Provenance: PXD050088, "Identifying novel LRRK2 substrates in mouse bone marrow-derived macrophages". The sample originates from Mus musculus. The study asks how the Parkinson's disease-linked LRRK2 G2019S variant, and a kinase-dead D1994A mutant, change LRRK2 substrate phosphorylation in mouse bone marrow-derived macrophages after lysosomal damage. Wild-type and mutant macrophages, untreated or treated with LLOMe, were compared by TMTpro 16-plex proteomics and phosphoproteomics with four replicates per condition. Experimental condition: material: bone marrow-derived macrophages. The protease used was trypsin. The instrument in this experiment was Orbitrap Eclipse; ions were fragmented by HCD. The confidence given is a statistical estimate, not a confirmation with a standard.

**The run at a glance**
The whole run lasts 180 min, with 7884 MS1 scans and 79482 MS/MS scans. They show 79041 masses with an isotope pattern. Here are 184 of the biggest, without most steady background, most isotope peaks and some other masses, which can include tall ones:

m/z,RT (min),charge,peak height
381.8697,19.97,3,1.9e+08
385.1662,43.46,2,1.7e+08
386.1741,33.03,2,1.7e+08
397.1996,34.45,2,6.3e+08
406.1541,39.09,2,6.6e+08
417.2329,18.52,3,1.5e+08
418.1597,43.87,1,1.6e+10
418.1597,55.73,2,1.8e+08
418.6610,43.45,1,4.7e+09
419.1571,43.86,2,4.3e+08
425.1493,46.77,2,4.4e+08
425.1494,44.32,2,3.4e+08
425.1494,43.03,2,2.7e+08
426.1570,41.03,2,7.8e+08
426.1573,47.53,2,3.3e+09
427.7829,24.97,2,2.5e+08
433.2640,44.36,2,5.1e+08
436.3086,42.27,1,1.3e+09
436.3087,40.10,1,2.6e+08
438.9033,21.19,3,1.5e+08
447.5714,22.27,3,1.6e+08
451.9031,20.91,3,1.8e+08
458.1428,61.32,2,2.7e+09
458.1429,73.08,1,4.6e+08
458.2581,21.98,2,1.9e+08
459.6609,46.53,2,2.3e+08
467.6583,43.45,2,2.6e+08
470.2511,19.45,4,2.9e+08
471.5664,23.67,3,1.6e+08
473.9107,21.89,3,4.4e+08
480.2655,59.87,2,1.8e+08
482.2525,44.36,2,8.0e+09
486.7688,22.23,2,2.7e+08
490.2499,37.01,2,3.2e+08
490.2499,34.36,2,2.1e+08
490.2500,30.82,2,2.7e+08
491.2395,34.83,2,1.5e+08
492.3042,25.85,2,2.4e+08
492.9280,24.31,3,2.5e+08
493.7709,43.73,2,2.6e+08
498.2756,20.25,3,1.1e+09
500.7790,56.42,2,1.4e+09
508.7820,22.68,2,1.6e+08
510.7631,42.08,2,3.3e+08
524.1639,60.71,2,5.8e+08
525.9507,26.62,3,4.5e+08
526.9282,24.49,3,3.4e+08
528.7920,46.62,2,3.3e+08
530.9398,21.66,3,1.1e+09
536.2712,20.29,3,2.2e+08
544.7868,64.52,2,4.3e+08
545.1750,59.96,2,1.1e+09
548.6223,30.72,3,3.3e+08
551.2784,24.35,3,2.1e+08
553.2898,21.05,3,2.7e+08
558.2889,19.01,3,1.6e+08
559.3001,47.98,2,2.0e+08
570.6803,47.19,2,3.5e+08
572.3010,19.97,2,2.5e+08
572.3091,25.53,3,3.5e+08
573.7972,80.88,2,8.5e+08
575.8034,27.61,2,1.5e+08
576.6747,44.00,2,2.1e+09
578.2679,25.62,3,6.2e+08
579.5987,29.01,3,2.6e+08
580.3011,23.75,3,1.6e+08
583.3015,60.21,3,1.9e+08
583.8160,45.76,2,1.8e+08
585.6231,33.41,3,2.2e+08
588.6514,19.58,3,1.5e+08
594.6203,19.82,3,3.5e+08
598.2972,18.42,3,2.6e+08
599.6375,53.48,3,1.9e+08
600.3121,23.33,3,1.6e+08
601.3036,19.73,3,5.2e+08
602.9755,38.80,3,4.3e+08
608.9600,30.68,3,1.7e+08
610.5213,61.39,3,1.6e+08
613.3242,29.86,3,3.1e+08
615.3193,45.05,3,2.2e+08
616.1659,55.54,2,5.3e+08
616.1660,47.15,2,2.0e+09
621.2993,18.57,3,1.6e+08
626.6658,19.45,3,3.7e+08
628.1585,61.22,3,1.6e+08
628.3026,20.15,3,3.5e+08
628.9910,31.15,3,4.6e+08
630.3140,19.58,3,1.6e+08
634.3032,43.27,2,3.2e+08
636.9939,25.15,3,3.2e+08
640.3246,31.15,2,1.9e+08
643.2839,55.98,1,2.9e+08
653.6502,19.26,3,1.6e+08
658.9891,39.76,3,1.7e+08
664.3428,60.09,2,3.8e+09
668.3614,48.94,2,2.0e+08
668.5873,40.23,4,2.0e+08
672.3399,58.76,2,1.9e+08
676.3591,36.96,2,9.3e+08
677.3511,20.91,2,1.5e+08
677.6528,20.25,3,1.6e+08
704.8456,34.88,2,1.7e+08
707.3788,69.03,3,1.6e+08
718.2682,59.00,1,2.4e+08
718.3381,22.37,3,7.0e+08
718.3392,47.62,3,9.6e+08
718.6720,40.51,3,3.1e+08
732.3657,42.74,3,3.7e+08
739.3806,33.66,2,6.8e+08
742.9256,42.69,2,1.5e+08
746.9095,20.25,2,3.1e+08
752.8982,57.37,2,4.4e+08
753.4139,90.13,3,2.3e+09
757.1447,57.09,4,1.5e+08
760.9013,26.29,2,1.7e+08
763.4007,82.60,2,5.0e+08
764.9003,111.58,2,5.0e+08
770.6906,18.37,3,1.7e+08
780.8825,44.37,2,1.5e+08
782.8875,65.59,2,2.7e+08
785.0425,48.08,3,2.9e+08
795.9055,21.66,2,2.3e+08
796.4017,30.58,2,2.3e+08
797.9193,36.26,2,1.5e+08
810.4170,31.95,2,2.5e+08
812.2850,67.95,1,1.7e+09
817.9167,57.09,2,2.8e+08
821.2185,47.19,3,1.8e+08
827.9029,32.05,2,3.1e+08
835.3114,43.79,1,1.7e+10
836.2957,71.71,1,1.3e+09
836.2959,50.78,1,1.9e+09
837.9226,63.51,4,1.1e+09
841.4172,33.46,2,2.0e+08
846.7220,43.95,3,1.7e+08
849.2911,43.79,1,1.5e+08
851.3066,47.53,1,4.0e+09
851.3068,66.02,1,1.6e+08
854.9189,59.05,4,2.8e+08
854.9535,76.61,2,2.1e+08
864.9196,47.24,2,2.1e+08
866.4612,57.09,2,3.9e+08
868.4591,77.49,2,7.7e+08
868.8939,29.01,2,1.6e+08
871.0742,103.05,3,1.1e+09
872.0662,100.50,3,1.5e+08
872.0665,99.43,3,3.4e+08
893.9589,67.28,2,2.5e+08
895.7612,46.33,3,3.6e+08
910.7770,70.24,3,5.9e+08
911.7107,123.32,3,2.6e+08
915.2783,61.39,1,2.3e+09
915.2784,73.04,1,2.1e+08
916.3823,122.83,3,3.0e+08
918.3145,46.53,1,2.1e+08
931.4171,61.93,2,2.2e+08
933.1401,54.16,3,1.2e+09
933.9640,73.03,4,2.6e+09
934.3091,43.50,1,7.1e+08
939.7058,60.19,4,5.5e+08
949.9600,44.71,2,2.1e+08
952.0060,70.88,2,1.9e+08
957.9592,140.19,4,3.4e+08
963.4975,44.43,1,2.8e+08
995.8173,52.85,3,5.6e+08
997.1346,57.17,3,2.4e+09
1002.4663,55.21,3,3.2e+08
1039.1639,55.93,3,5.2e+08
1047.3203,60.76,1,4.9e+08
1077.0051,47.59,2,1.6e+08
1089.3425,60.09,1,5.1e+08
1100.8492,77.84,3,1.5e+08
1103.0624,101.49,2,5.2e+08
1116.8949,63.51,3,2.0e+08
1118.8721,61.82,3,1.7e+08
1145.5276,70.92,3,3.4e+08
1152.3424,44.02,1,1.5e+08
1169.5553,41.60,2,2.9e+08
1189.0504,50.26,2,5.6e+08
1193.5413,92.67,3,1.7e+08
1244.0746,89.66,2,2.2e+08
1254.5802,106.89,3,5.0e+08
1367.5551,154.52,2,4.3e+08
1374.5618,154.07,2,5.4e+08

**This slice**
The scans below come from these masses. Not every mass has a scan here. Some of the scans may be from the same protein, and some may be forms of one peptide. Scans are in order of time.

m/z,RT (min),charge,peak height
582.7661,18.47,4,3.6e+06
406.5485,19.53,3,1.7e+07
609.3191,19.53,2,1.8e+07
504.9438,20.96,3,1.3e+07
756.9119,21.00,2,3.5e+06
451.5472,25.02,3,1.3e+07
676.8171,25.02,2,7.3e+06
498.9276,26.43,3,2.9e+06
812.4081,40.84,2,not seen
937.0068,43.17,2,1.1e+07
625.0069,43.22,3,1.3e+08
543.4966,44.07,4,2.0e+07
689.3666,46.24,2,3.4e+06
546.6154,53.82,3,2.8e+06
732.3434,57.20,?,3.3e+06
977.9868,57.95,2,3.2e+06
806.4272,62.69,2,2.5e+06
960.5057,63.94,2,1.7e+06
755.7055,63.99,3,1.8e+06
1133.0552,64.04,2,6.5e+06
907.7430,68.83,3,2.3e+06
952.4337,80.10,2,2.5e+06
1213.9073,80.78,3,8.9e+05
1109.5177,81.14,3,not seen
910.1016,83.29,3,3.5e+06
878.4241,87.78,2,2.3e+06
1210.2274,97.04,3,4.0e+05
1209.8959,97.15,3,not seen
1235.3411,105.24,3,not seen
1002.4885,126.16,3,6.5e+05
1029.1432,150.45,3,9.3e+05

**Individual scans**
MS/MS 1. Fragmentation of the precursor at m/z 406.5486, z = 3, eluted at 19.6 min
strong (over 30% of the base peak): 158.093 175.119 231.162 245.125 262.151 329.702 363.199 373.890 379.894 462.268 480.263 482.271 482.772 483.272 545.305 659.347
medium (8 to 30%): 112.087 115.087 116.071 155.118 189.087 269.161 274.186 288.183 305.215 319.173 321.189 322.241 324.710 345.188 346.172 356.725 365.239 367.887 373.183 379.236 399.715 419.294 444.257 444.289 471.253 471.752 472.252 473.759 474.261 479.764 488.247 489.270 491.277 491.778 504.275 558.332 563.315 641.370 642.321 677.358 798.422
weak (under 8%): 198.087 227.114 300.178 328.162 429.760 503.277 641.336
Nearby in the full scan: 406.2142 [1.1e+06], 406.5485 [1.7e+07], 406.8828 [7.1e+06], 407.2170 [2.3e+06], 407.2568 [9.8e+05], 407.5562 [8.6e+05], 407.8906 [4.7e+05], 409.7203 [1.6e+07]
Peak identities:
| m/z | ion |
|---|---|
| 175.12 | y1 +R |
| 262.15 | y2 +S |
| 363.20 | y3 +T |
| 462.27 | y4 +V |
| 231.16 | b1(2+) +[TMTpro]-R |
| 288.18 | b2(2+) +N |
| 158.09 | y1-NH3 |
| 245.13 | y2-NH3 |
| 345.19 | y3-H2O |
| 346.17 | y3-NH3 |
| 444.26 | y4-H2O |
| 545.31 | y5-H3PO4 |
| 659.35 | y6-H3PO4 |
| 558.33 | b2-NH3 |
| 329.70 | b3-H3PO4(2+) |
| 379.24 | b4-H3PO4(2+) |
| 429.76 | b5-H3PO4(2+) |
| 373.89 | parent-H3PO4(3+) |
| 189.09 | internal-TS |
| 112.09 | immonium R-NH3 |
| 305.22 | cleaved tag |
Possible sequences: {"[TMTpro]-RNT[Phospho]VTSR": "99%"}

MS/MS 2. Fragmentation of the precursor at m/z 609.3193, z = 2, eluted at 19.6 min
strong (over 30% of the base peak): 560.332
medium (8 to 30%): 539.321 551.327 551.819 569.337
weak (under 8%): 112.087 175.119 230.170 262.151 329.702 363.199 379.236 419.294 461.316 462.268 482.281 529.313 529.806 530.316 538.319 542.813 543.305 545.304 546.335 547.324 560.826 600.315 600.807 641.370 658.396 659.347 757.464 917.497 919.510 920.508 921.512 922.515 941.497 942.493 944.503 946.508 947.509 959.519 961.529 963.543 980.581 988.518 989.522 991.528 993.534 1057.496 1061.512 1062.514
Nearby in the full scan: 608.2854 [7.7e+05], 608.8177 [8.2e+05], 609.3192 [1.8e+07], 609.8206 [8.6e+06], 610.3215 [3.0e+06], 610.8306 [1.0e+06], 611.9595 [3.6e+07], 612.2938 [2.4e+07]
The same neutral mass as scan 1, at another charge and at about the same time. Recurring here: scan 1's y1, y2, y3 and y4.
Peak identities:
| m/z | ion |
|---|---|
| 175.12 | y1 +R |
| 262.15 | y2 +S |
| 363.20 | y3 +T |
| 462.27 | y4 +V |
| 461.32 | b1 +[TMTpro]-R |
| 545.30 | y5-H3PO4 |
| 659.35 | y6-H3PO4 |
| 658.40 | b3-H3PO4 |
| 757.46 | b4-H3PO4 |
| 379.24 | b4-H3PO4(2+) |
| 560.33 | parent-H3PO4(2+) |
| 600.32 | parent-H2O(2+) |
| 600.81 | parent-NH3(2+) |
| 112.09 | immonium R-NH3 |
Possible sequences: {"[TMTpro]-RNT[Phospho]VTSR": "99%"}

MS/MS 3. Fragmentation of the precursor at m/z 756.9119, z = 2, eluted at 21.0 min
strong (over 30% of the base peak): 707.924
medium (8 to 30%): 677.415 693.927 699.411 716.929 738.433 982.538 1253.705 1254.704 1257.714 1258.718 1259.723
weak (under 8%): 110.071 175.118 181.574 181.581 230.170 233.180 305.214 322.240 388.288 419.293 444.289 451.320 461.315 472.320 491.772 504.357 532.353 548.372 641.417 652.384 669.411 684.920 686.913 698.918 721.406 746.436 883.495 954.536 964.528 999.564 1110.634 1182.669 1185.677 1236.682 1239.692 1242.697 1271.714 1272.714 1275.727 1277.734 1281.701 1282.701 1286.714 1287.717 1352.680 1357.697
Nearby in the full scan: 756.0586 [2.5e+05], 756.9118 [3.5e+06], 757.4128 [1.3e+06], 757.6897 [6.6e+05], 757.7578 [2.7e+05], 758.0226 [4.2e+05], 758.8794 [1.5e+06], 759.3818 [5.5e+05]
Peak identities:
| m/z | ion |
|---|---|
| 451.32 | y1 +K[TMTpro] |
| 677.42 | y3 +PE |
| 461.32 | b1 +[TMTpro]-R |
| 532.35 | b2 +A |
| 669.41 | b3 +H |
| 746.44 | y4-H3PO4 |
| 883.50 | y5-H3PO4 |
| 954.54 | y6-H3PO4 |
| 652.38 | b3-NH3 |
| 738.43 | b4-H3PO4 |
| 964.53 | b6-H3PO4 |
| 504.36 | a2 |
| 641.42 | a3 |
| 707.92 | parent-H3PO4(2+) |
| 110.07 | immonium H |
| 305.21 | cleaved tag |
Possible sequences: {"[TMTpro]-RAHS[Phospho]PEK[TMTpro]": "99%"}

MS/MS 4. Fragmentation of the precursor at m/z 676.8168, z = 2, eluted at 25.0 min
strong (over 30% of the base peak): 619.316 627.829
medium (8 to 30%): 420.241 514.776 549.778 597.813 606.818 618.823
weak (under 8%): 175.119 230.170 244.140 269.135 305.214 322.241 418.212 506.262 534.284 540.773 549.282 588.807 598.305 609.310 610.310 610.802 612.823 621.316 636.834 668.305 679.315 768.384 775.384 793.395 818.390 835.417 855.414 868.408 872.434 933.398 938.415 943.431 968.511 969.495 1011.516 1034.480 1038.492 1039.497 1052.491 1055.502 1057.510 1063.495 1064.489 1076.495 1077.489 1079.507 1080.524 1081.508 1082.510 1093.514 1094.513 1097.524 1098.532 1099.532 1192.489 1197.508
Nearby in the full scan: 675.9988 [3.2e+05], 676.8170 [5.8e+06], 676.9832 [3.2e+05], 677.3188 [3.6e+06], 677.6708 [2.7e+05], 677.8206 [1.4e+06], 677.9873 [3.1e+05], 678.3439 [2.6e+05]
Peak identities:
| m/z | ion |
|---|---|
| 175.12 | y1 +R |
| 933.40 | y7 |
| 420.24 | b1 +[TMTpro]-D |
| 534.28 | b2 +N |
| 621.32 | b3 +S |
| 768.38 | b4 +F |
| 855.41 | b5 +S |
| 1011.52 | b6 +R |
| 506.26 | b6(2+) |
| 244.14 | y2-H3PO4 |
| 835.42 | y7-H3PO4 |
| 418.21 | y7-H3PO4(2+) |
| 540.77 | b7-H3PO4(2+) |
| 627.83 | parent-H3PO4(2+) |
| 668.31 | parent-NH3(2+) |
| 305.21 | cleaved tag |
Possible sequences: {"[TMTpro]-DNSFSRS[Phospho]R": "99%"}

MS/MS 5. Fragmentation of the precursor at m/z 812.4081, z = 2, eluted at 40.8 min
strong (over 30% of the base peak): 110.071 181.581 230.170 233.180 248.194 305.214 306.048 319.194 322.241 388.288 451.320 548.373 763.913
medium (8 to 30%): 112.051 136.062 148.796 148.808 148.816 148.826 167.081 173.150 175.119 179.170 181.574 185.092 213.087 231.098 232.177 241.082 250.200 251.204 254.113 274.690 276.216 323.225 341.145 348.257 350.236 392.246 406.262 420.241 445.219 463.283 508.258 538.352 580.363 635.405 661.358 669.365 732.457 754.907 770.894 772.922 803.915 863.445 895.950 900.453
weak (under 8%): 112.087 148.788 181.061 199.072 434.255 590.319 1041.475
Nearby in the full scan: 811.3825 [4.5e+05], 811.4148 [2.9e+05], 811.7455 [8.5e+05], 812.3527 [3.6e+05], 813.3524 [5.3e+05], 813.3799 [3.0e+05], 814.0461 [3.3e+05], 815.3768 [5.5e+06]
Peak identities:
| m/z | ion |
|---|---|
| 451.32 | y1 +K[TMTpro] |
| 580.36 | y2 +E |
| 392.25 | b1 +[TMTpro]-S |
| 463.28 | b2 +A |
| 863.45 | b6 |
| 305.21 | cleaved tag |
Possible sequences: {"[TMTpro]-SAGEDVT[Phospho]EK[TMTpro]": "45%", "[TMTpro]-SAAAT[Phospho]EEEK[TMTpro]": "15%"}
More than one sequence is compatible with the scan.

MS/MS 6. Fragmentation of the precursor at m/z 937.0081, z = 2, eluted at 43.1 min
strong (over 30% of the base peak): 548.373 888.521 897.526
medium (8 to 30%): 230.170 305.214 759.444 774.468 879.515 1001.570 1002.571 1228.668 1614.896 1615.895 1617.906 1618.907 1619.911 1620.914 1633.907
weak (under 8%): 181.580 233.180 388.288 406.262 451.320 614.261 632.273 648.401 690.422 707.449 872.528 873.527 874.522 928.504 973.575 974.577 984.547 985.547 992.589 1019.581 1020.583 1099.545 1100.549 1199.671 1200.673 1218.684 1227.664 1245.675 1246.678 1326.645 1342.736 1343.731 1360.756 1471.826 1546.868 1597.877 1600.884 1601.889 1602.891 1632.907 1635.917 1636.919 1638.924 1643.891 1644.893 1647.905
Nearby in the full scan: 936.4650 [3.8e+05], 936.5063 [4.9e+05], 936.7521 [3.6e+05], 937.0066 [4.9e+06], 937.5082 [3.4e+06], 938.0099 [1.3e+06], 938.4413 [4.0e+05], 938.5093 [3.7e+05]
Peak identities:
| m/z | ion |
|---|---|
| 451.32 | y1 +K[TMTpro] |
| 548.37 | y2 +P |
| 774.47 | y4 +PE |
| 406.26 | b1 +[TMTpro]-T |
| 690.42 | b3 +QR |
| 1099.55 | b6 +S[Phospho]LE |
| 759.44 | b4-H3PO4 |
| 872.53 | b5-H3PO4 |
| 1001.57 | b6-H3PO4 |
| 1227.66 | b8-H3PO4 |
| 305.21 | cleaved tag |
Possible sequences: {"[TMTpro]-TQRS[Phospho]LEPEPK[TMTpro]": "99%"}

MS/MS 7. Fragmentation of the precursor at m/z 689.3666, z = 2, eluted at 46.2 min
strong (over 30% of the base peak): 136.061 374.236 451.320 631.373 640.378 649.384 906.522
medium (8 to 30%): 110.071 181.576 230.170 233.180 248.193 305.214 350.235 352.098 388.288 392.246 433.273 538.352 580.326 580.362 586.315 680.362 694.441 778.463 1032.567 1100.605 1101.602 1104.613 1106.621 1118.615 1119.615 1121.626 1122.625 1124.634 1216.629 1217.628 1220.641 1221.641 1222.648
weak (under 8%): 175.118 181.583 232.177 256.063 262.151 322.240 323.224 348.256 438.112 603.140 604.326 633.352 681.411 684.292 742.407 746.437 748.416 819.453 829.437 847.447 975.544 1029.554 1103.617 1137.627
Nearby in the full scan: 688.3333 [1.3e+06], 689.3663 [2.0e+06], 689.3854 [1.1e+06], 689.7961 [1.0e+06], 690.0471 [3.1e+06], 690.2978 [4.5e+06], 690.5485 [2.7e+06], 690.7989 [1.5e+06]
Peak identities:
| m/z | ion |
|---|---|
| 451.32 | y1 +K[TMTpro] |
| 538.35 | y2 +S |
| 694.44 | y4 +GV |
| 906.52 | y6 +PD |
| 684.29 | b3 +[TMTpro]-S[Phospho]PD |
| 586.32 | b3-H3PO4 |
| 742.41 | b5-H3PO4 |
| 829.44 | b6-H3PO4 |
| 640.38 | parent-H3PO4(2+) |
| 680.36 | parent-H2O(2+) |
| 305.21 | cleaved tag |
Possible sequences: {"[TMTpro]-S[Phospho]PDGVSK[TMTpro]": "99%"}

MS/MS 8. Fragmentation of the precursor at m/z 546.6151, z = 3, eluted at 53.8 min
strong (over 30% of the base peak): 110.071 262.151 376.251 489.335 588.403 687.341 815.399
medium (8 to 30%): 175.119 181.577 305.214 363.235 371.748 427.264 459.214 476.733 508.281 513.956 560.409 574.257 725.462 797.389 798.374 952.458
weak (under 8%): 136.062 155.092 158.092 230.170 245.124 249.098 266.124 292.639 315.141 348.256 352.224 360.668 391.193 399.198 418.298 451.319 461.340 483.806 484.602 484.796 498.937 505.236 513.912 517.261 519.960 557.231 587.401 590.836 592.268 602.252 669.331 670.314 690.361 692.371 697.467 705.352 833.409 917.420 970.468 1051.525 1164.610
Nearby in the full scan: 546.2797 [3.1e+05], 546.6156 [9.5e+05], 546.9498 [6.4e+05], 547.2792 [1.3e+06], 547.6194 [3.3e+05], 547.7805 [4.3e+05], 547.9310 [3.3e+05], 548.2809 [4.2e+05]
Peak identities:
| m/z | ion |
|---|---|
| 175.12 | y1 +R |
| 262.15 | y2 +S |
| 391.19 | y3 +E |
| 505.24 | y4 +N |
| 376.25 | b1 +[TMTpro]-A |
| 489.34 | b2 +L |
| 588.40 | b3 +V |
| 725.46 | b4 +H |
| 363.24 | b4(2+) |
| 427.26 | b5(2+) +Q |
| 483.81 | b6(2+) +L |
| 158.09 | y1-NH3 |
| 245.12 | y2-NH3 |
| 574.26 | y5-H3PO4 |
| 687.34 | y6-H3PO4 |
| 815.40 | y7-H3PO4 |
| 952.46 | y8-H3PO4 |
| 476.73 | y8-H3PO4(2+) |
| 1051.53 | y9-H3PO4 |
| 1164.61 | y10-H3PO4 |
| 348.26 | a1 |
| 461.34 | a2 |
| 560.41 | a3 |
| 697.47 | a4 |
| 513.96 | parent-H3PO4(3+) |
| 266.12 | internal-HQ |
| 110.07 | immonium H |
| 305.21 | cleaved tag |
Possible sequences: {"[TMTpro]-ALVHQLS[Phospho]NESR": "99%"}

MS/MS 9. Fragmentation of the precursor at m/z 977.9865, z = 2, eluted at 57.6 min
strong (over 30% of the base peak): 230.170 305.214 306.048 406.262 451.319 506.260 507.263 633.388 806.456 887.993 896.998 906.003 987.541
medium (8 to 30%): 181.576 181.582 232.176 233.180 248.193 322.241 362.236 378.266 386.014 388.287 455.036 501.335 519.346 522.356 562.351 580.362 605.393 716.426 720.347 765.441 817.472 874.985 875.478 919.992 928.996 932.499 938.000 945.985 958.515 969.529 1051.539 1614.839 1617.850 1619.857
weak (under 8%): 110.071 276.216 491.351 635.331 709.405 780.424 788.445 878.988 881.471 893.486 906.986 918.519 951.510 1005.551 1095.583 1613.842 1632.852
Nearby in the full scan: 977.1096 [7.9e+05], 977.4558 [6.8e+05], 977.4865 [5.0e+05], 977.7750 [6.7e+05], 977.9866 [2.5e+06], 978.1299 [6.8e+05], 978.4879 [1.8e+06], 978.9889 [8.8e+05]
Peak identities:
| m/z | ion |
|---|---|
| 451.32 | y1 +K[TMTpro] |
| 580.36 | y2 +E |
| 709.41 | y3 +E |
| 806.46 | y4 +P |
| 406.26 | b1 +[TMTpro]-T |
| 519.35 | b2 +L |
| 633.39 | b3 +N |
| 780.42 | b4 +M[Oxidation] |
| 881.47 | b5 +T |
| 562.35 | y2-H2O |
| 788.45 | y4-H2O |
| 875.48 | y5-H3PO4 |
| 501.34 | b2-H2O |
| 716.43 | b4-CH4SO |
| 817.47 | b5-CH4SO |
| 918.52 | b6-CH4SO |
| 1051.54 | b7-H3PO4 |
| 378.27 | a1 |
| 491.35 | a2 |
| 605.39 | a3 |
| 929.00 | parent-H3PO4(2+) |
| 945.99 | parent-CH4SO(2+) |
| 305.21 | cleaved tag |
Possible sequences: {"[TMTpro]-TLNM[Oxidation]TTS[Phospho]PEEK[TMTpro]": "70%", "[TMTpro]-TLNM[Oxidation]TT[Phospho]SPEEK[TMTpro]": "30%"}
The fragments leave the site open.

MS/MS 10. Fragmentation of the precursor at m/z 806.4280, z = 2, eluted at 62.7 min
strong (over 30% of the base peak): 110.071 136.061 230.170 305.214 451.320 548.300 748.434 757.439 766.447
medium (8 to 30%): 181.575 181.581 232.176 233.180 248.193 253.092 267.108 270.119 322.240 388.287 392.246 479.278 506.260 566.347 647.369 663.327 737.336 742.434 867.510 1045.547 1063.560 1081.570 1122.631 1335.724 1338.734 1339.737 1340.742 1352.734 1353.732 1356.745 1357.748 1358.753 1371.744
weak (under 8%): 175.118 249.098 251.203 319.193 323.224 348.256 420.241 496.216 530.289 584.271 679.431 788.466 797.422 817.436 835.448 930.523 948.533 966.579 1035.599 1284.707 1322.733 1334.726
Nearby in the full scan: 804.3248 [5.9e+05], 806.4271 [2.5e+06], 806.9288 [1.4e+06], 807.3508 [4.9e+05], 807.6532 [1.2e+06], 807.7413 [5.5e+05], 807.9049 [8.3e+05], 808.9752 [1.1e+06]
Peak identities:
| m/z | ion |
|---|---|
| 451.32 | y1 +K[TMTpro] |
| 566.35 | y2 +D |
| 679.43 | y3 +I |
| 867.51 | y5 +TS |
| 966.58 | y6 +V |
| 392.25 | b1 +[TMTpro]-S |
| 479.28 | b2 +S |
| 1035.60 | y7-H3PO4 |
| 1122.63 | y8-H3PO4 |
| 548.30 | b3-H3PO4 |
| 647.37 | b4-H3PO4 |
| 835.45 | b6-H3PO4 |
| 948.53 | b7-H3PO4 |
| 1063.56 | b8-H3PO4 |
| 757.44 | parent-H3PO4(2+) |
| 797.42 | parent-H2O(2+) |
| 305.21 | cleaved tag |
Possible sequences: {"[TMTpro]-SSS[Phospho]VTSIDK[TMTpro]": "95%"}

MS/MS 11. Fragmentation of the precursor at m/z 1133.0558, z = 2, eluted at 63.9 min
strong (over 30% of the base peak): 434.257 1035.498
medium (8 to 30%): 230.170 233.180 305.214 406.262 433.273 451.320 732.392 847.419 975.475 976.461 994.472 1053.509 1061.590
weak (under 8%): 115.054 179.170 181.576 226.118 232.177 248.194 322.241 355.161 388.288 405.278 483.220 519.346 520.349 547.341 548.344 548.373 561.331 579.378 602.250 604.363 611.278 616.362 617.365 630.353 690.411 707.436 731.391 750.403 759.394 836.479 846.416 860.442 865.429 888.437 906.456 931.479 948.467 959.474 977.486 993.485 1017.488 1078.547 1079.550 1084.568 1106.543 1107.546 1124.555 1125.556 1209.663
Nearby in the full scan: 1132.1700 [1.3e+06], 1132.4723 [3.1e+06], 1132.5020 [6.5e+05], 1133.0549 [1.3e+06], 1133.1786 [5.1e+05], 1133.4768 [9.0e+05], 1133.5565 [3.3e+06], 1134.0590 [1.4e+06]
Peak identities:
| m/z | ion |
|---|---|
| 451.32 | y1 +K[TMTpro] |
| 579.38 | y2 +Q |
| 707.44 | y3 +Q |
| 836.48 | y4 +E |
| 1061.59 | y6 +PQ |
| 433.27 | b1 +[TMTpro]-Q |
| 561.33 | b2 +Q |
| 690.41 | y3-NH3 |
| 630.35 | b3-H3PO4 |
| 759.39 | b4-H3PO4 |
| 888.44 | b5-H3PO4 |
| 959.47 | b6-H3PO4 |
| 1106.54 | b7-H3PO4 |
| 405.28 | a1 |
| 305.21 | cleaved tag |
| 1107.55 | b7-H3PO4 isotope |
Possible sequences: {"[TMTpro]-QQS[Phospho]EEAFPQEQQK[TMTpro]": "99%"}

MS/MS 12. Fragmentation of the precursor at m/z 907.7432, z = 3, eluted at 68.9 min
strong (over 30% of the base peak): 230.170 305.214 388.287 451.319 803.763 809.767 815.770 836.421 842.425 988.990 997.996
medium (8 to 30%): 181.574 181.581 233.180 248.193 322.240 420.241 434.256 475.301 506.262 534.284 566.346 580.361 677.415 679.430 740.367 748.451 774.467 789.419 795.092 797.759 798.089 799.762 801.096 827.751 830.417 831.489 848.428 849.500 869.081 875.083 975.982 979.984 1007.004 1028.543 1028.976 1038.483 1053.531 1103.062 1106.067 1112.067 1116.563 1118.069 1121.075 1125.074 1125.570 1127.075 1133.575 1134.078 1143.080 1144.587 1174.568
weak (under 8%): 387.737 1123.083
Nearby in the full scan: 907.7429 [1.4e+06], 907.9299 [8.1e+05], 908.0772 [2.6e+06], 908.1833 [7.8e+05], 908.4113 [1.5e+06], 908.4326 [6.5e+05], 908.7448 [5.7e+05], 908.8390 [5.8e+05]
Peak identities:
| m/z | ion |
|---|---|
| 451.32 | y1 +K[TMTpro] |
| 566.35 | y2 +D |
| 679.43 | y3 +I |
| 1133.58 | y7 |
| 420.24 | b1 +[TMTpro]-D |
| 534.28 | b2 +N |
| 506.26 | b6(2+) |
| 748.45 | y4-H3PO4 |
| 849.50 | y5-H3PO4 |
| 1028.54 | y6-H2O |
| 875.08 | parent-H3PO4(3+) |
| 305.21 | cleaved tag |
Possible sequences: {"[TMTpro]-DNSFSRSRS[Phospho]S[Phospho]SVTS[Phospho]IDK[TMTpro]": "20%", "[TMTpro]-DNSFSRS[Phospho]RSS[Phospho]SVTS[Phospho]IDK[TMTpro]": "10%", "[TMTpro]-DNSFSRS[Phospho]RS[Phospho]SSVTS[Phospho]IDK[TMTpro]": "10%", "[TMTpro]-DNSFSRSRSS[Phospho]S[Phospho]VTS[Phospho]IDK[TMTpro]": "5%"}
The fragments leave the site open.

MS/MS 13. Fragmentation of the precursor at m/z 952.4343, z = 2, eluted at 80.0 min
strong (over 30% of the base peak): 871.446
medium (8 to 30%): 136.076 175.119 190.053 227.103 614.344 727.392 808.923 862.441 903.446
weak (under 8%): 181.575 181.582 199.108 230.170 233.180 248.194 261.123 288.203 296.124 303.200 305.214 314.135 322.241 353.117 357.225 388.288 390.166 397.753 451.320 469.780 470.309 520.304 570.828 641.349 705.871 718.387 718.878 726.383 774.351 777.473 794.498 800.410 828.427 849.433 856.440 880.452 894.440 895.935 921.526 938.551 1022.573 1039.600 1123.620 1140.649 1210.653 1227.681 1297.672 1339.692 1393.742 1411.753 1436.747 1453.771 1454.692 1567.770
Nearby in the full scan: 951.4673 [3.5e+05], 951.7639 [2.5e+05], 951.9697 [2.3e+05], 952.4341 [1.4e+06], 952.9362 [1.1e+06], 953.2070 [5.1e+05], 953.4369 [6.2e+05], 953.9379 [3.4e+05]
Peak identities:
| m/z | ion |
|---|---|
| 175.12 | y1 +R |
| 288.20 | y2 +L |
| 1454.69 | y13 |
| 190.05 | b1 +[Acetyl]-M[Oxidation] |
| 353.12 | b2 +Y |
| 357.23 | y3-H3PO4 |
| 470.31 | y4-H3PO4 |
| 794.50 | y7-H3PO4 |
| 938.55 | y9-H3PO4 |
| 469.78 | y9-H3PO4(2+) |
| 1039.60 | y10-H3PO4 |
| 520.30 | y10-H3PO4(2+) |
| 1140.65 | y11-H3PO4 |
| 570.83 | y11-H3PO4(2+) |
| 1227.68 | y12-H3PO4 |
| 614.34 | y12-H3PO4(2+) |
| 1453.77 | y14-H3PO4 |
| 727.39 | y14-H3PO4(2+) |
| 808.92 | y15-H3PO4(2+) |
| 903.45 | parent-H3PO4(2+) |
| 296.12 | internal-PES-H2O |
| 314.14 | internal-PES |
| 390.17 | internal-YPE |
| 136.08 | immonium Y |
Possible sequences: {"[Acetyl]-M[Oxidation]YPESTTGSPARLS[Phospho]LR": "98%"}

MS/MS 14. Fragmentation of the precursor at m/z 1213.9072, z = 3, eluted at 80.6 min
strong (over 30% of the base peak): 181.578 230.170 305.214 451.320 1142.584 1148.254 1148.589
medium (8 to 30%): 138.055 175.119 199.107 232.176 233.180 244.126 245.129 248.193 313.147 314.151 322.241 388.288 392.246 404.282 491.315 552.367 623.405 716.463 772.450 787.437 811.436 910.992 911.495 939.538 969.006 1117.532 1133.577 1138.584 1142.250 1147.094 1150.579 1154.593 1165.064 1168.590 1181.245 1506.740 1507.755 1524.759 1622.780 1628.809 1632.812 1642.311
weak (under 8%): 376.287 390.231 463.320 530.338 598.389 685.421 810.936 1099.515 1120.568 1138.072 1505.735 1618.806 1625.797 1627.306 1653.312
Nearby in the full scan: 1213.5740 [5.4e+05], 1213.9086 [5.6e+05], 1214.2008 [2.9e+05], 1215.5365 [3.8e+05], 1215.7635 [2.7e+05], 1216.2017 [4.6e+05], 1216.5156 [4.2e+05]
Peak identities:
| m/z | ion |
|---|---|
| 451.32 | y1 +K[TMTpro] |
| 552.37 | y2 +T |
| 623.41 | y3 +A |
| 939.54 | y6 +STQ |
| 810.94 | y12(2+) |
| 392.25 | b1 +[TMTpro]-S |
| 530.34 | b2-H2O |
| 1168.59 | b8-H3PO4 |
| 1524.76 | b11-H3PO4 |
| 305.21 | cleaved tag |
| 811.44 | y12(2+) isotope |
Possible sequences: {"[TMTpro]-SRTS[Phospho]SFTDQLDDVT[Phospho]PNRENASTQATK[TMTpro] via the M+2 peak": "25%", "[TMTpro]-SRTSS[Phospho]FTDQLDDVT[Phospho]PNRENASTQATK[TMTpro] via the M+2 peak": "25%", "[TMTpro]-SRT[Phospho]SSFTDQLDDVT[Phospho]PNRENASTQATK[TMTpro] via the M+2 peak": "15%", "[TMTpro]-SRTSSFT[Phospho]DQLDDVT[Phospho]PNRENASTQATK[TMTpro] via the M+2 peak": "10%"}
The fragments leave the site open.

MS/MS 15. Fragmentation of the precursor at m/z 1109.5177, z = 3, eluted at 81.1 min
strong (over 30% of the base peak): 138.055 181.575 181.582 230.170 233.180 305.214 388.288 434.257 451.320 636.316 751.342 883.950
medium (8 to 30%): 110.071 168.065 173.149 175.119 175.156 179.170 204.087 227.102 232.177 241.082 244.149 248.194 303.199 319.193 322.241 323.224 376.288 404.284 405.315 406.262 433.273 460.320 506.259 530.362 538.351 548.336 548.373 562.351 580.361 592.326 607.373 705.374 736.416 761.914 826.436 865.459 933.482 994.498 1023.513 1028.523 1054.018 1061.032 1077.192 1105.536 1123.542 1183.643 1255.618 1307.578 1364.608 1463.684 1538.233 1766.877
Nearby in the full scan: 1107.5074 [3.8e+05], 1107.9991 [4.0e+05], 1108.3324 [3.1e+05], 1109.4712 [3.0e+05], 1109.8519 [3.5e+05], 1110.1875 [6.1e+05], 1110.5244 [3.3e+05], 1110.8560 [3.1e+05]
Peak identities: no assignments
Possible sequences: none found

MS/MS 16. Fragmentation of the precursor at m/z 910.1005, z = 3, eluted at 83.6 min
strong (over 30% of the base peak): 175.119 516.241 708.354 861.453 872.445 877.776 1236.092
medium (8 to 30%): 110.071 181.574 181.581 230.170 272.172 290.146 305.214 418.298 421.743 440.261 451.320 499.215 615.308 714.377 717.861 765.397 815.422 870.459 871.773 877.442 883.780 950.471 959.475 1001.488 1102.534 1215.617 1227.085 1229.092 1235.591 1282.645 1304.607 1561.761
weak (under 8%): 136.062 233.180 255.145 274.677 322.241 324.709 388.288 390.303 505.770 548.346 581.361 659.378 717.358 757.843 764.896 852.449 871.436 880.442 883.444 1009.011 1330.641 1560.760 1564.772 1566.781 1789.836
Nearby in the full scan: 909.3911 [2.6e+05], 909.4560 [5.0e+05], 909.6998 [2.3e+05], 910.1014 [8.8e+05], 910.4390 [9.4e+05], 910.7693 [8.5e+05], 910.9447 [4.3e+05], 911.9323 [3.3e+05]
Peak identities:
| m/z | ion |
|---|---|
| 175.12 | y1 +R |
| 290.15 | y2 +D |
| 516.24 | y4 +PE |
| 615.31 | y5 +V |
| 714.38 | y6 +V |
| 815.42 | y7 +T |
| 872.45 | y8 +G |
| 1001.49 | y9 +E |
| 1102.53 | y10 +T |
| 1215.62 | y11 +I |
| 1330.64 | y12 +D |
| 548.35 | b2 +[TMTpro]-SR |
| 274.68 | b2(2+) |
| 499.22 | y4-NH3 |
| 659.38 | b3-NH3 |
| 421.74 | b5-H3PO4(2+) |
| 708.35 | b11-H3PO4(2+) |
| 764.90 | b12-H3PO4(2+) |
| 877.44 | parent-H3PO4(3+) |
| 305.21 | cleaved tag |
| 765.40 | b12-H3PO4(2+) isotope |
Possible sequences: {"[TMTpro]-SRQPS[Phospho]GAGLC[Carbamidomethyl]DITEGTVVPEDR": "99%"}

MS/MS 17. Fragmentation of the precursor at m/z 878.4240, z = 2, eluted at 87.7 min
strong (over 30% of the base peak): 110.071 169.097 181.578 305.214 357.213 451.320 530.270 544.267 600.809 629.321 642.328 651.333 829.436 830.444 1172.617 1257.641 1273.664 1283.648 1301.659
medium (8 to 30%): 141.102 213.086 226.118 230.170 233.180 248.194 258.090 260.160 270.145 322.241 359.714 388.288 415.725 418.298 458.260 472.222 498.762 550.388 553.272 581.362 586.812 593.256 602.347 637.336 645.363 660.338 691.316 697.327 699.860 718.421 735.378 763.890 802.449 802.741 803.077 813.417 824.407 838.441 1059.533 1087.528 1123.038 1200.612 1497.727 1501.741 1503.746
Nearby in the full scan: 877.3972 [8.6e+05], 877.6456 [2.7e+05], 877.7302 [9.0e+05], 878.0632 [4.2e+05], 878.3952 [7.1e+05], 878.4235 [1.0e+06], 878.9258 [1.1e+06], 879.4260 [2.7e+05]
Peak identities:
| m/z | ion |
|---|---|
| 260.16 | y3 +AGL |
| 357.21 | y4 +P |
| 458.26 | y5 +T |
| 593.26 | b7(2+) |
| 645.36 | b3-H3PO4 |
| 830.44 | b5-H3PO4 |
| 1087.53 | b7-H3PO4 |
| 544.27 | b7-H3PO4(2+) |
| 1200.61 | b8-H3PO4 |
| 600.81 | b8-H3PO4(2+) |
| 1301.66 | b9-H3PO4 |
| 651.33 | b9-H3PO4(2+) |
| 691.32 | b9-H2O(2+) |
| 699.86 | b10-H3PO4(2+) |
| 735.38 | b11-H3PO4(2+) |
| 763.89 | b12-H3PO4(2+) |
| 829.44 | parent-H3PO4(2+) |
| 226.12 | internal-PAG |
| 270.15 | internal-TPA |
| 472.22 | internal-PC[Carbamidomethyl]LT |
| 305.21 | cleaved tag |
Possible sequences: {"[TMTpro]-S[Phospho]RDANPC[Carbamidomethyl]LTPAGL": "99%"}

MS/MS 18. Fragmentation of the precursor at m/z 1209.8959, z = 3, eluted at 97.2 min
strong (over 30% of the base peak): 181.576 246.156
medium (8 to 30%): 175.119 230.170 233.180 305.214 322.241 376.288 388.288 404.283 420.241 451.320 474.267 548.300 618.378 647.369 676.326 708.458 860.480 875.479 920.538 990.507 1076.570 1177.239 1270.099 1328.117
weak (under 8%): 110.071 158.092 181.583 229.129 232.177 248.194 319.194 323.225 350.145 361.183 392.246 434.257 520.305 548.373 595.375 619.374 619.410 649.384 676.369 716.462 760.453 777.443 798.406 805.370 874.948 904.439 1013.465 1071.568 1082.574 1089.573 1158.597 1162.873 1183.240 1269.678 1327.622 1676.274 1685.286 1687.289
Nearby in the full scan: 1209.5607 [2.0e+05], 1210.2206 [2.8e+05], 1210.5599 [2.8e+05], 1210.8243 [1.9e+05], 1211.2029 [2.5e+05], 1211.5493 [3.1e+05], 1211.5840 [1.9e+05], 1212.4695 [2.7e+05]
Peak identities:
| m/z | ion |
|---|---|
| 175.12 | y1 +R |
| 246.16 | y2 +A |
| 361.18 | y3 +D |
| 474.27 | y4 +L |
| 676.33 | y6 +SD |
| 805.37 | y7 +E |
| 904.44 | y8 +V |
| 420.24 | b1 +[TMTpro]-D |
| 548.30 | b2 +Q |
| 647.37 | b3 +V |
| 760.45 | b4 +L |
| 875.48 | b5 +D |
| 990.51 | b6 +D |
| 1089.57 | b7 +V |
| 158.09 | y1-NH3 |
| 229.13 | y2-NH3 |
| 1013.47 | y18-NH3(2+) |
| 1270.10 | y23-H3PO4(2+) |
| 1327.62 | y24-H3PO4(2+) |
| 1071.57 | b7-H2O |
| 1158.60 | b8-H3PO4 |
| 392.25 | a1 |
| 520.31 | a2 |
| 619.37 | a3 |
| 305.21 | cleaved tag |
| 1328.12 | y24-H3PO4(2+) isotope |
Possible sequences: {"[TMTpro]-DQVLDDVS[Phospho]IQSPGPNC[Carbamidomethyl]QRQNSVESDLDAR via the M+1 peak": "45%", "[TMTpro]-DQVLDDVSIQSPGPNC[Carbamidomethyl]QRQNS[Phospho]VESDLDAR via the M+1 peak": "25%", "[TMTpro]-DQVLDDVSIQS[Phospho]PGPNC[Carbamidomethyl]QRQNSVESDLDAR via the M+1 peak": "25%"}
The fragments leave the site open.

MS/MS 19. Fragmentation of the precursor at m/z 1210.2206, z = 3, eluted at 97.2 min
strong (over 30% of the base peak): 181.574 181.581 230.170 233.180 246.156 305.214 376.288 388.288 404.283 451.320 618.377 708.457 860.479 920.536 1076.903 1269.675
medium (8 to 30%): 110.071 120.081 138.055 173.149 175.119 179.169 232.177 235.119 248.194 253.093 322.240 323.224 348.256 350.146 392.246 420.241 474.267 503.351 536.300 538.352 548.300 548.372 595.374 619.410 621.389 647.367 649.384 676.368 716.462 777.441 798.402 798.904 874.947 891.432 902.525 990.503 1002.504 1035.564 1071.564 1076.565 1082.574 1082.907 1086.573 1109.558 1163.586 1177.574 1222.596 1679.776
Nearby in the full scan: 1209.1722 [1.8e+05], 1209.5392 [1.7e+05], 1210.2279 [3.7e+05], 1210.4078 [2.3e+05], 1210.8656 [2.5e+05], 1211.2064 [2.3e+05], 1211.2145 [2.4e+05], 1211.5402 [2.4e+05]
Peak identities:
| m/z | ion |
|---|---|
| 175.12 | y1 +R |
| 246.16 | y2 +A |
| 474.27 | y4 +LD |
| 420.24 | b1 +[TMTpro]-D |
| 548.30 | b2 +Q |
| 647.37 | b3 +V |
| 990.50 | b6 +LDD |
| 1071.56 | b7-H2O |
| 392.25 | a1 |
| 305.21 | cleaved tag |
Possible sequences: {"[TMTpro]-DQVLDDVSIQS[Phospho]PGPN[Deamidated]C[Carbamidomethyl]QRQNSVESDLDAR via the M+1 peak": "15%", "[TMTpro]-DQVLDDVSIQS[Phospho]PGPNC[Carbamidomethyl]QRQN[Deamidated]SVESDLDAR via the M+1 peak": "10%", "[TMTpro]-DQVLDDVSIQ[Deamidated]S[Phospho]PGPNC[Carbamidomethyl]QRQNSVESDLDAR via the M+1 peak": "10%", "[TMTpro]-DQVLDDVSIQS[Phospho]PGPNC[Carbamidomethyl]Q[Deamidated]RQNSVESDLDAR via the M+1 peak": "10%"}

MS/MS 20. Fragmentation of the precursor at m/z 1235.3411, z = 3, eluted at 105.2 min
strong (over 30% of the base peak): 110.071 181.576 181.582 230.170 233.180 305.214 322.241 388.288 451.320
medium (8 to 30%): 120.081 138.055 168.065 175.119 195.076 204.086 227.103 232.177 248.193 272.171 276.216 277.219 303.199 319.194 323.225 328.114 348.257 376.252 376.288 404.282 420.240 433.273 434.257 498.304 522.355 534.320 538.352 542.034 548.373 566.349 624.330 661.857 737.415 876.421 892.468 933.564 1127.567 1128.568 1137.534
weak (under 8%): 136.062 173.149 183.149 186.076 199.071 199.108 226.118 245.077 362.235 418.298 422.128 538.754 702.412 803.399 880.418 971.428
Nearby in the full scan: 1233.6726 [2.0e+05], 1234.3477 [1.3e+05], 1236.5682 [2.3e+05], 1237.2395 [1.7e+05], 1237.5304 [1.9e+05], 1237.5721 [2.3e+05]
Peak identities: no assignments
Possible sequences: not identified

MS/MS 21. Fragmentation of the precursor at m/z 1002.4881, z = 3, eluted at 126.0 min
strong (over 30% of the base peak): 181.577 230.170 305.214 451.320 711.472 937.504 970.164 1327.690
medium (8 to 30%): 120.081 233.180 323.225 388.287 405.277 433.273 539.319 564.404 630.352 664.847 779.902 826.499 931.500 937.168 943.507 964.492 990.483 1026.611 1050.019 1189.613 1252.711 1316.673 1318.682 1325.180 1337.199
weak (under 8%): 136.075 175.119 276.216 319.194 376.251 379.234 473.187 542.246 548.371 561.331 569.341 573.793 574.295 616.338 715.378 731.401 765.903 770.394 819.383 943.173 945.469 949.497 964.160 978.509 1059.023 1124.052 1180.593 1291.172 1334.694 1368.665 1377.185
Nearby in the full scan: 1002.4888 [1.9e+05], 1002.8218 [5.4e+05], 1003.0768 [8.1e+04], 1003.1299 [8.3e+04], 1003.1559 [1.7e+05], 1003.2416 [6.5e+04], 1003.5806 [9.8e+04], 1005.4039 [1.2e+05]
Peak identities:
| m/z | ion |
|---|---|
| 451.32 | y1 +K[TMTpro] |
| 564.40 | y2 +L |
| 711.47 | y3 +F |
| 826.50 | y4 +D |
| 1026.61 | y6 +SL |
| 1252.71 | y8 +PE |
| 433.27 | b1 +[TMTpro]-Q |
| 561.33 | b2 +Q |
| 630.35 | b3-H3PO4 |
| 731.40 | b4-H3PO4 |
| 990.48 | b7-H3PO4 |
| 573.79 | b8-H3PO4(2+) |
| 405.28 | a1 |
| 542.25 | internal-PESLD |
| 120.08 | immonium F |
| 305.21 | cleaved tag |
| 574.30 | b8-H3PO4(2+) isotope |
Possible sequences: {"[TMTpro]-QQS[Phospho]TGSDRLSQT[Phospho]PESLDFLK[TMTpro]": "50%", "[TMTpro]-QQS[Phospho]TGSDRLS[Phospho]QTPESLDFLK[TMTpro]": "30%", "[TMTpro]-QQST[Phospho]GSDRLSQT[Phospho]PESLDFLK[TMTpro]": "5%"}
The fragments leave the site open.

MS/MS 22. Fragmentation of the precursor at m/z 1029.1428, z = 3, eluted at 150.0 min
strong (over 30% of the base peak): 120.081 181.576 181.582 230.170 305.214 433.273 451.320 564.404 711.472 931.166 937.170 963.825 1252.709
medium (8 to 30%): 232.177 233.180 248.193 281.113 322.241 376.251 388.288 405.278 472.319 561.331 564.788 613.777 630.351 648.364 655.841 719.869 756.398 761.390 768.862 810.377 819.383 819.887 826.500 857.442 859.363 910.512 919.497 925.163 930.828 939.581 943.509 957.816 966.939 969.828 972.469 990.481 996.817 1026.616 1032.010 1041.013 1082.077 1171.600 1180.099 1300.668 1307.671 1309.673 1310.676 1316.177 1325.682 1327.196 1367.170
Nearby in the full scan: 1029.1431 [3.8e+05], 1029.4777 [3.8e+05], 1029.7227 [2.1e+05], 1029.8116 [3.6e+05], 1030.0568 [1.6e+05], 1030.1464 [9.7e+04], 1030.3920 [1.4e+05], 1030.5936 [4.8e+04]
Peak identities:
| m/z | ion |
|---|---|
| 451.32 | y1 +K[TMTpro] |
| 564.40 | y2 +L |
| 711.47 | y3 +F |
| 826.50 | y4 +D |
| 939.58 | y5 +L |
| 1026.62 | y6 +S |
| 1252.71 | y8 +PE |
| 433.27 | b1 +[TMTpro]-Q |
| 561.33 | b2 +Q |
| 648.36 | b3 +S |
| 910.51 | y13-H3PO4(2+) |
| 630.35 | b3-H2O |
| 613.78 | b8-H3PO4(2+) |
| 405.28 | a1 |
| 120.08 | immonium F |
| 305.21 | cleaved tag |
Possible sequences: {"[TMTpro]-QQST[Phospho]GS[Phospho]DRLSQT[Phospho]PESLDFLK[TMTpro]": "25%", "[TMTpro]-QQST[Phospho]GSDRLS[Phospho]QT[Phospho]PESLDFLK[TMTpro]": "25%", "[TMTpro]-QQST[Phospho]GS[Phospho]DRLS[Phospho]QTPESLDFLK[TMTpro]": "15%", "[TMTpro]-QQSTGS[Phospho]DRLS[Phospho]QT[Phospho]PESLDFLK[TMTpro]": "10%"}
The fragments leave the site open.

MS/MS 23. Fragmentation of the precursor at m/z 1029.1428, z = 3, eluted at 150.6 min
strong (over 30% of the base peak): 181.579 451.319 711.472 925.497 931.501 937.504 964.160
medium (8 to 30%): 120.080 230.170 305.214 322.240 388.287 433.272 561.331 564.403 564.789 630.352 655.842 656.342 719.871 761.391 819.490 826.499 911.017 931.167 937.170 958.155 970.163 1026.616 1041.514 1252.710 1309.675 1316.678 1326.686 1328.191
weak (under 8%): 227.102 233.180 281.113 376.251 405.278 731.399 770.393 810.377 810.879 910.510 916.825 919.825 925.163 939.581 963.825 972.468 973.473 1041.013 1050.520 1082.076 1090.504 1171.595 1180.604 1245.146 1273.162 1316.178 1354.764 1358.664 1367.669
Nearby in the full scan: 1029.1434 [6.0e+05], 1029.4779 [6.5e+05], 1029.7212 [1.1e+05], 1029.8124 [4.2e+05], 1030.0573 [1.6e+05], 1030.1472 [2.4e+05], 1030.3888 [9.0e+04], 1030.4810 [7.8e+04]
Peak identities:
| m/z | ion |
|---|---|
| 451.32 | y1 +K[TMTpro] |
| 564.40 | y2 +L |
| 711.47 | y3 +F |
| 826.50 | y4 +D |
| 939.58 | y5 +L |
| 1026.62 | y6 +S |
| 1252.71 | y8 +PE |
| 433.27 | b1 +[TMTpro]-Q |
| 561.33 | b2 +Q |
| 910.51 | y13-H3PO4(2+) |
| 630.35 | b3-H3PO4 |
| 731.40 | b4-H3PO4 |
| 405.28 | a1 |
| 120.08 | immonium F |
| 305.21 | cleaved tag |
| 911.02 | y13-H3PO4(2+) isotope |
Possible sequences: {"[TMTpro]-QQS[Phospho]TGS[Phospho]DRLSQT[Phospho]PESLDFLK[TMTpro]": "45%", "[TMTpro]-QQS[Phospho]TGS[Phospho]DRLS[Phospho]QTPESLDFLK[TMTpro]": "20%", "[TMTpro]-QQS[Phospho]TGSDRLS[Phospho]QT[Phospho]PESLDFLK[TMTpro]": "15%", "[TMTpro]-QQST[Phospho]GS[Phospho]DRLSQT[Phospho]PESLDFLK[TMTpro]": "10%"}
The fragments leave the site open.

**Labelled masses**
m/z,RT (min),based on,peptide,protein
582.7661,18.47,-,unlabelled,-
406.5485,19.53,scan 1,[TMTpro]-RNT[Phospho]VTSR,Myo1e
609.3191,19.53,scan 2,[TMTpro]-RNT[Phospho]VTSR,Myo1e
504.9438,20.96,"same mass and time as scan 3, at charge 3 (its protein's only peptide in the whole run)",[TMTpro]-RAHS[Phospho]PEK[TMTpro],Phrf1 (rests on one peptide)
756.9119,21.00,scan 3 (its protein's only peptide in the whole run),[TMTpro]-RAHS[Phospho]PEK[TMTpro],Phrf1 (rests on one peptide)
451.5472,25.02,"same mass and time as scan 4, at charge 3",[TMTpro]-DNSFSRS[Phospho]R,Stxbp5
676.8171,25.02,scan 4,[TMTpro]-DNSFSRS[Phospho]R,Stxbp5
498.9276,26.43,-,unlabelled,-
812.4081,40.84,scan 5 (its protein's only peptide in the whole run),[TMTpro]-SAGEDVT[Phospho]EK[TMTpro] (only a guess),"Lrpprc, if the peptide is right (rests on one peptide)"
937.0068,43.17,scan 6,[TMTpro]-TQRS[Phospho]LEPEPK[TMTpro],Fhod1
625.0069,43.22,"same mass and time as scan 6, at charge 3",[TMTpro]-TQRS[Phospho]LEPEPK[TMTpro],Fhod1
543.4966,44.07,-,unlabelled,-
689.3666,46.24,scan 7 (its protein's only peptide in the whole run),[TMTpro]-S[Phospho]PDGVSK[TMTpro],Golga4 (rests on one peptide)
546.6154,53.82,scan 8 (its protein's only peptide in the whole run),[TMTpro]-ALVHQLS[Phospho]NESR,Osbpl3 (rests on one peptide)
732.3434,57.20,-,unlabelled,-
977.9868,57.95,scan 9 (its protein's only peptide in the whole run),[TMTpro]-TLNM[Oxidation]TTS[Phospho]PEEK[TMTpro] (site uncertain),Gmps (rests on one peptide)
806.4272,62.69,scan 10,[TMTpro]-SSS[Phospho]VTSIDK[TMTpro],Stxbp5
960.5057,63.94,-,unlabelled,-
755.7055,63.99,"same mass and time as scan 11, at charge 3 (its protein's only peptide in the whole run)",[TMTpro]-QQS[Phospho]EEAFPQEQQK[TMTpro],Glce (rests on one peptide)
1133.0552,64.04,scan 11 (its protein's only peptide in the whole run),[TMTpro]-QQS[Phospho]EEAFPQEQQK[TMTpro],Glce (rests on one peptide)
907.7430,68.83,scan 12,[TMTpro]-DNSFSRSRS[Phospho]S[Phospho]SVTS[Phospho]IDK[TMTpro] (only a guess),"Stxbp5, if the peptide is right"
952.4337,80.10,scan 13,[Acetyl]-M[Oxidation]YPESTTGSPARLS[Phospho]LR,Kcnab2
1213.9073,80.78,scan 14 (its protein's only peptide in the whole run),[TMTpro]-SRTS[Phospho]SFTDQLDDVT[Phospho]PNRENASTQATK[TMTpro] via the M+2 peak (only a guess),"Golga4, if the peptide is right (rests on one peptide)"
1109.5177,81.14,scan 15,unlabelled,-
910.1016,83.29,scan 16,[TMTpro]-SRQPS[Phospho]GAGLC[Carbamidomethyl]DITEGTVVPEDR,Stxbp5
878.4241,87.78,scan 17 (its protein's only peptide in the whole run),[TMTpro]-S[Phospho]RDANPC[Carbamidomethyl]LTPAGL,Mknk1 (rests on one peptide)
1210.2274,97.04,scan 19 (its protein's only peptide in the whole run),[TMTpro]-DQVLDDVSIQS[Phospho]PGPN[Deamidated]C[Carbamidomethyl]QRQNSVESDLDAR via the M+1 peak (only a guess),"Bptf, if the peptide is right (rests on one peptide)"
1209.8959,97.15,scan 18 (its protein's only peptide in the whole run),[TMTpro]-DQVLDDVS[Phospho]IQSPGPNC[Carbamidomethyl]QRQNSVESDLDAR via the M+1 peak (site uncertain),Bptf (rests on one peptide)
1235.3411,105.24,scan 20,unlabelled,-
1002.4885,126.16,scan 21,[TMTpro]-QQS[Phospho]TGSDRLSQT[Phospho]PESLDFLK[TMTpro] (site uncertain),Myo1e
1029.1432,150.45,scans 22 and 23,[TMTpro]-QQS[Phospho]TGS[Phospho]DRLSQT[Phospho]PESLDFLK[TMTpro] (site uncertain),Myo1e

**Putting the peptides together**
- Scans 1, 2, 21 and 23: 2 peptides of Unconventional myosin-Ie (Myo1e, E9Q634). These scans cover residues 933-939 and 999-1018 of its 1107 residues. Scan 22 may belong here too.
- Scans 4, 10 and 16: 3 peptides of Syntaxin-binding protein 5 (Stxbp5, Q8K400). These scans cover residues 689-710 and 773-789 of its 1152 residues. Scan 12 may belong here too.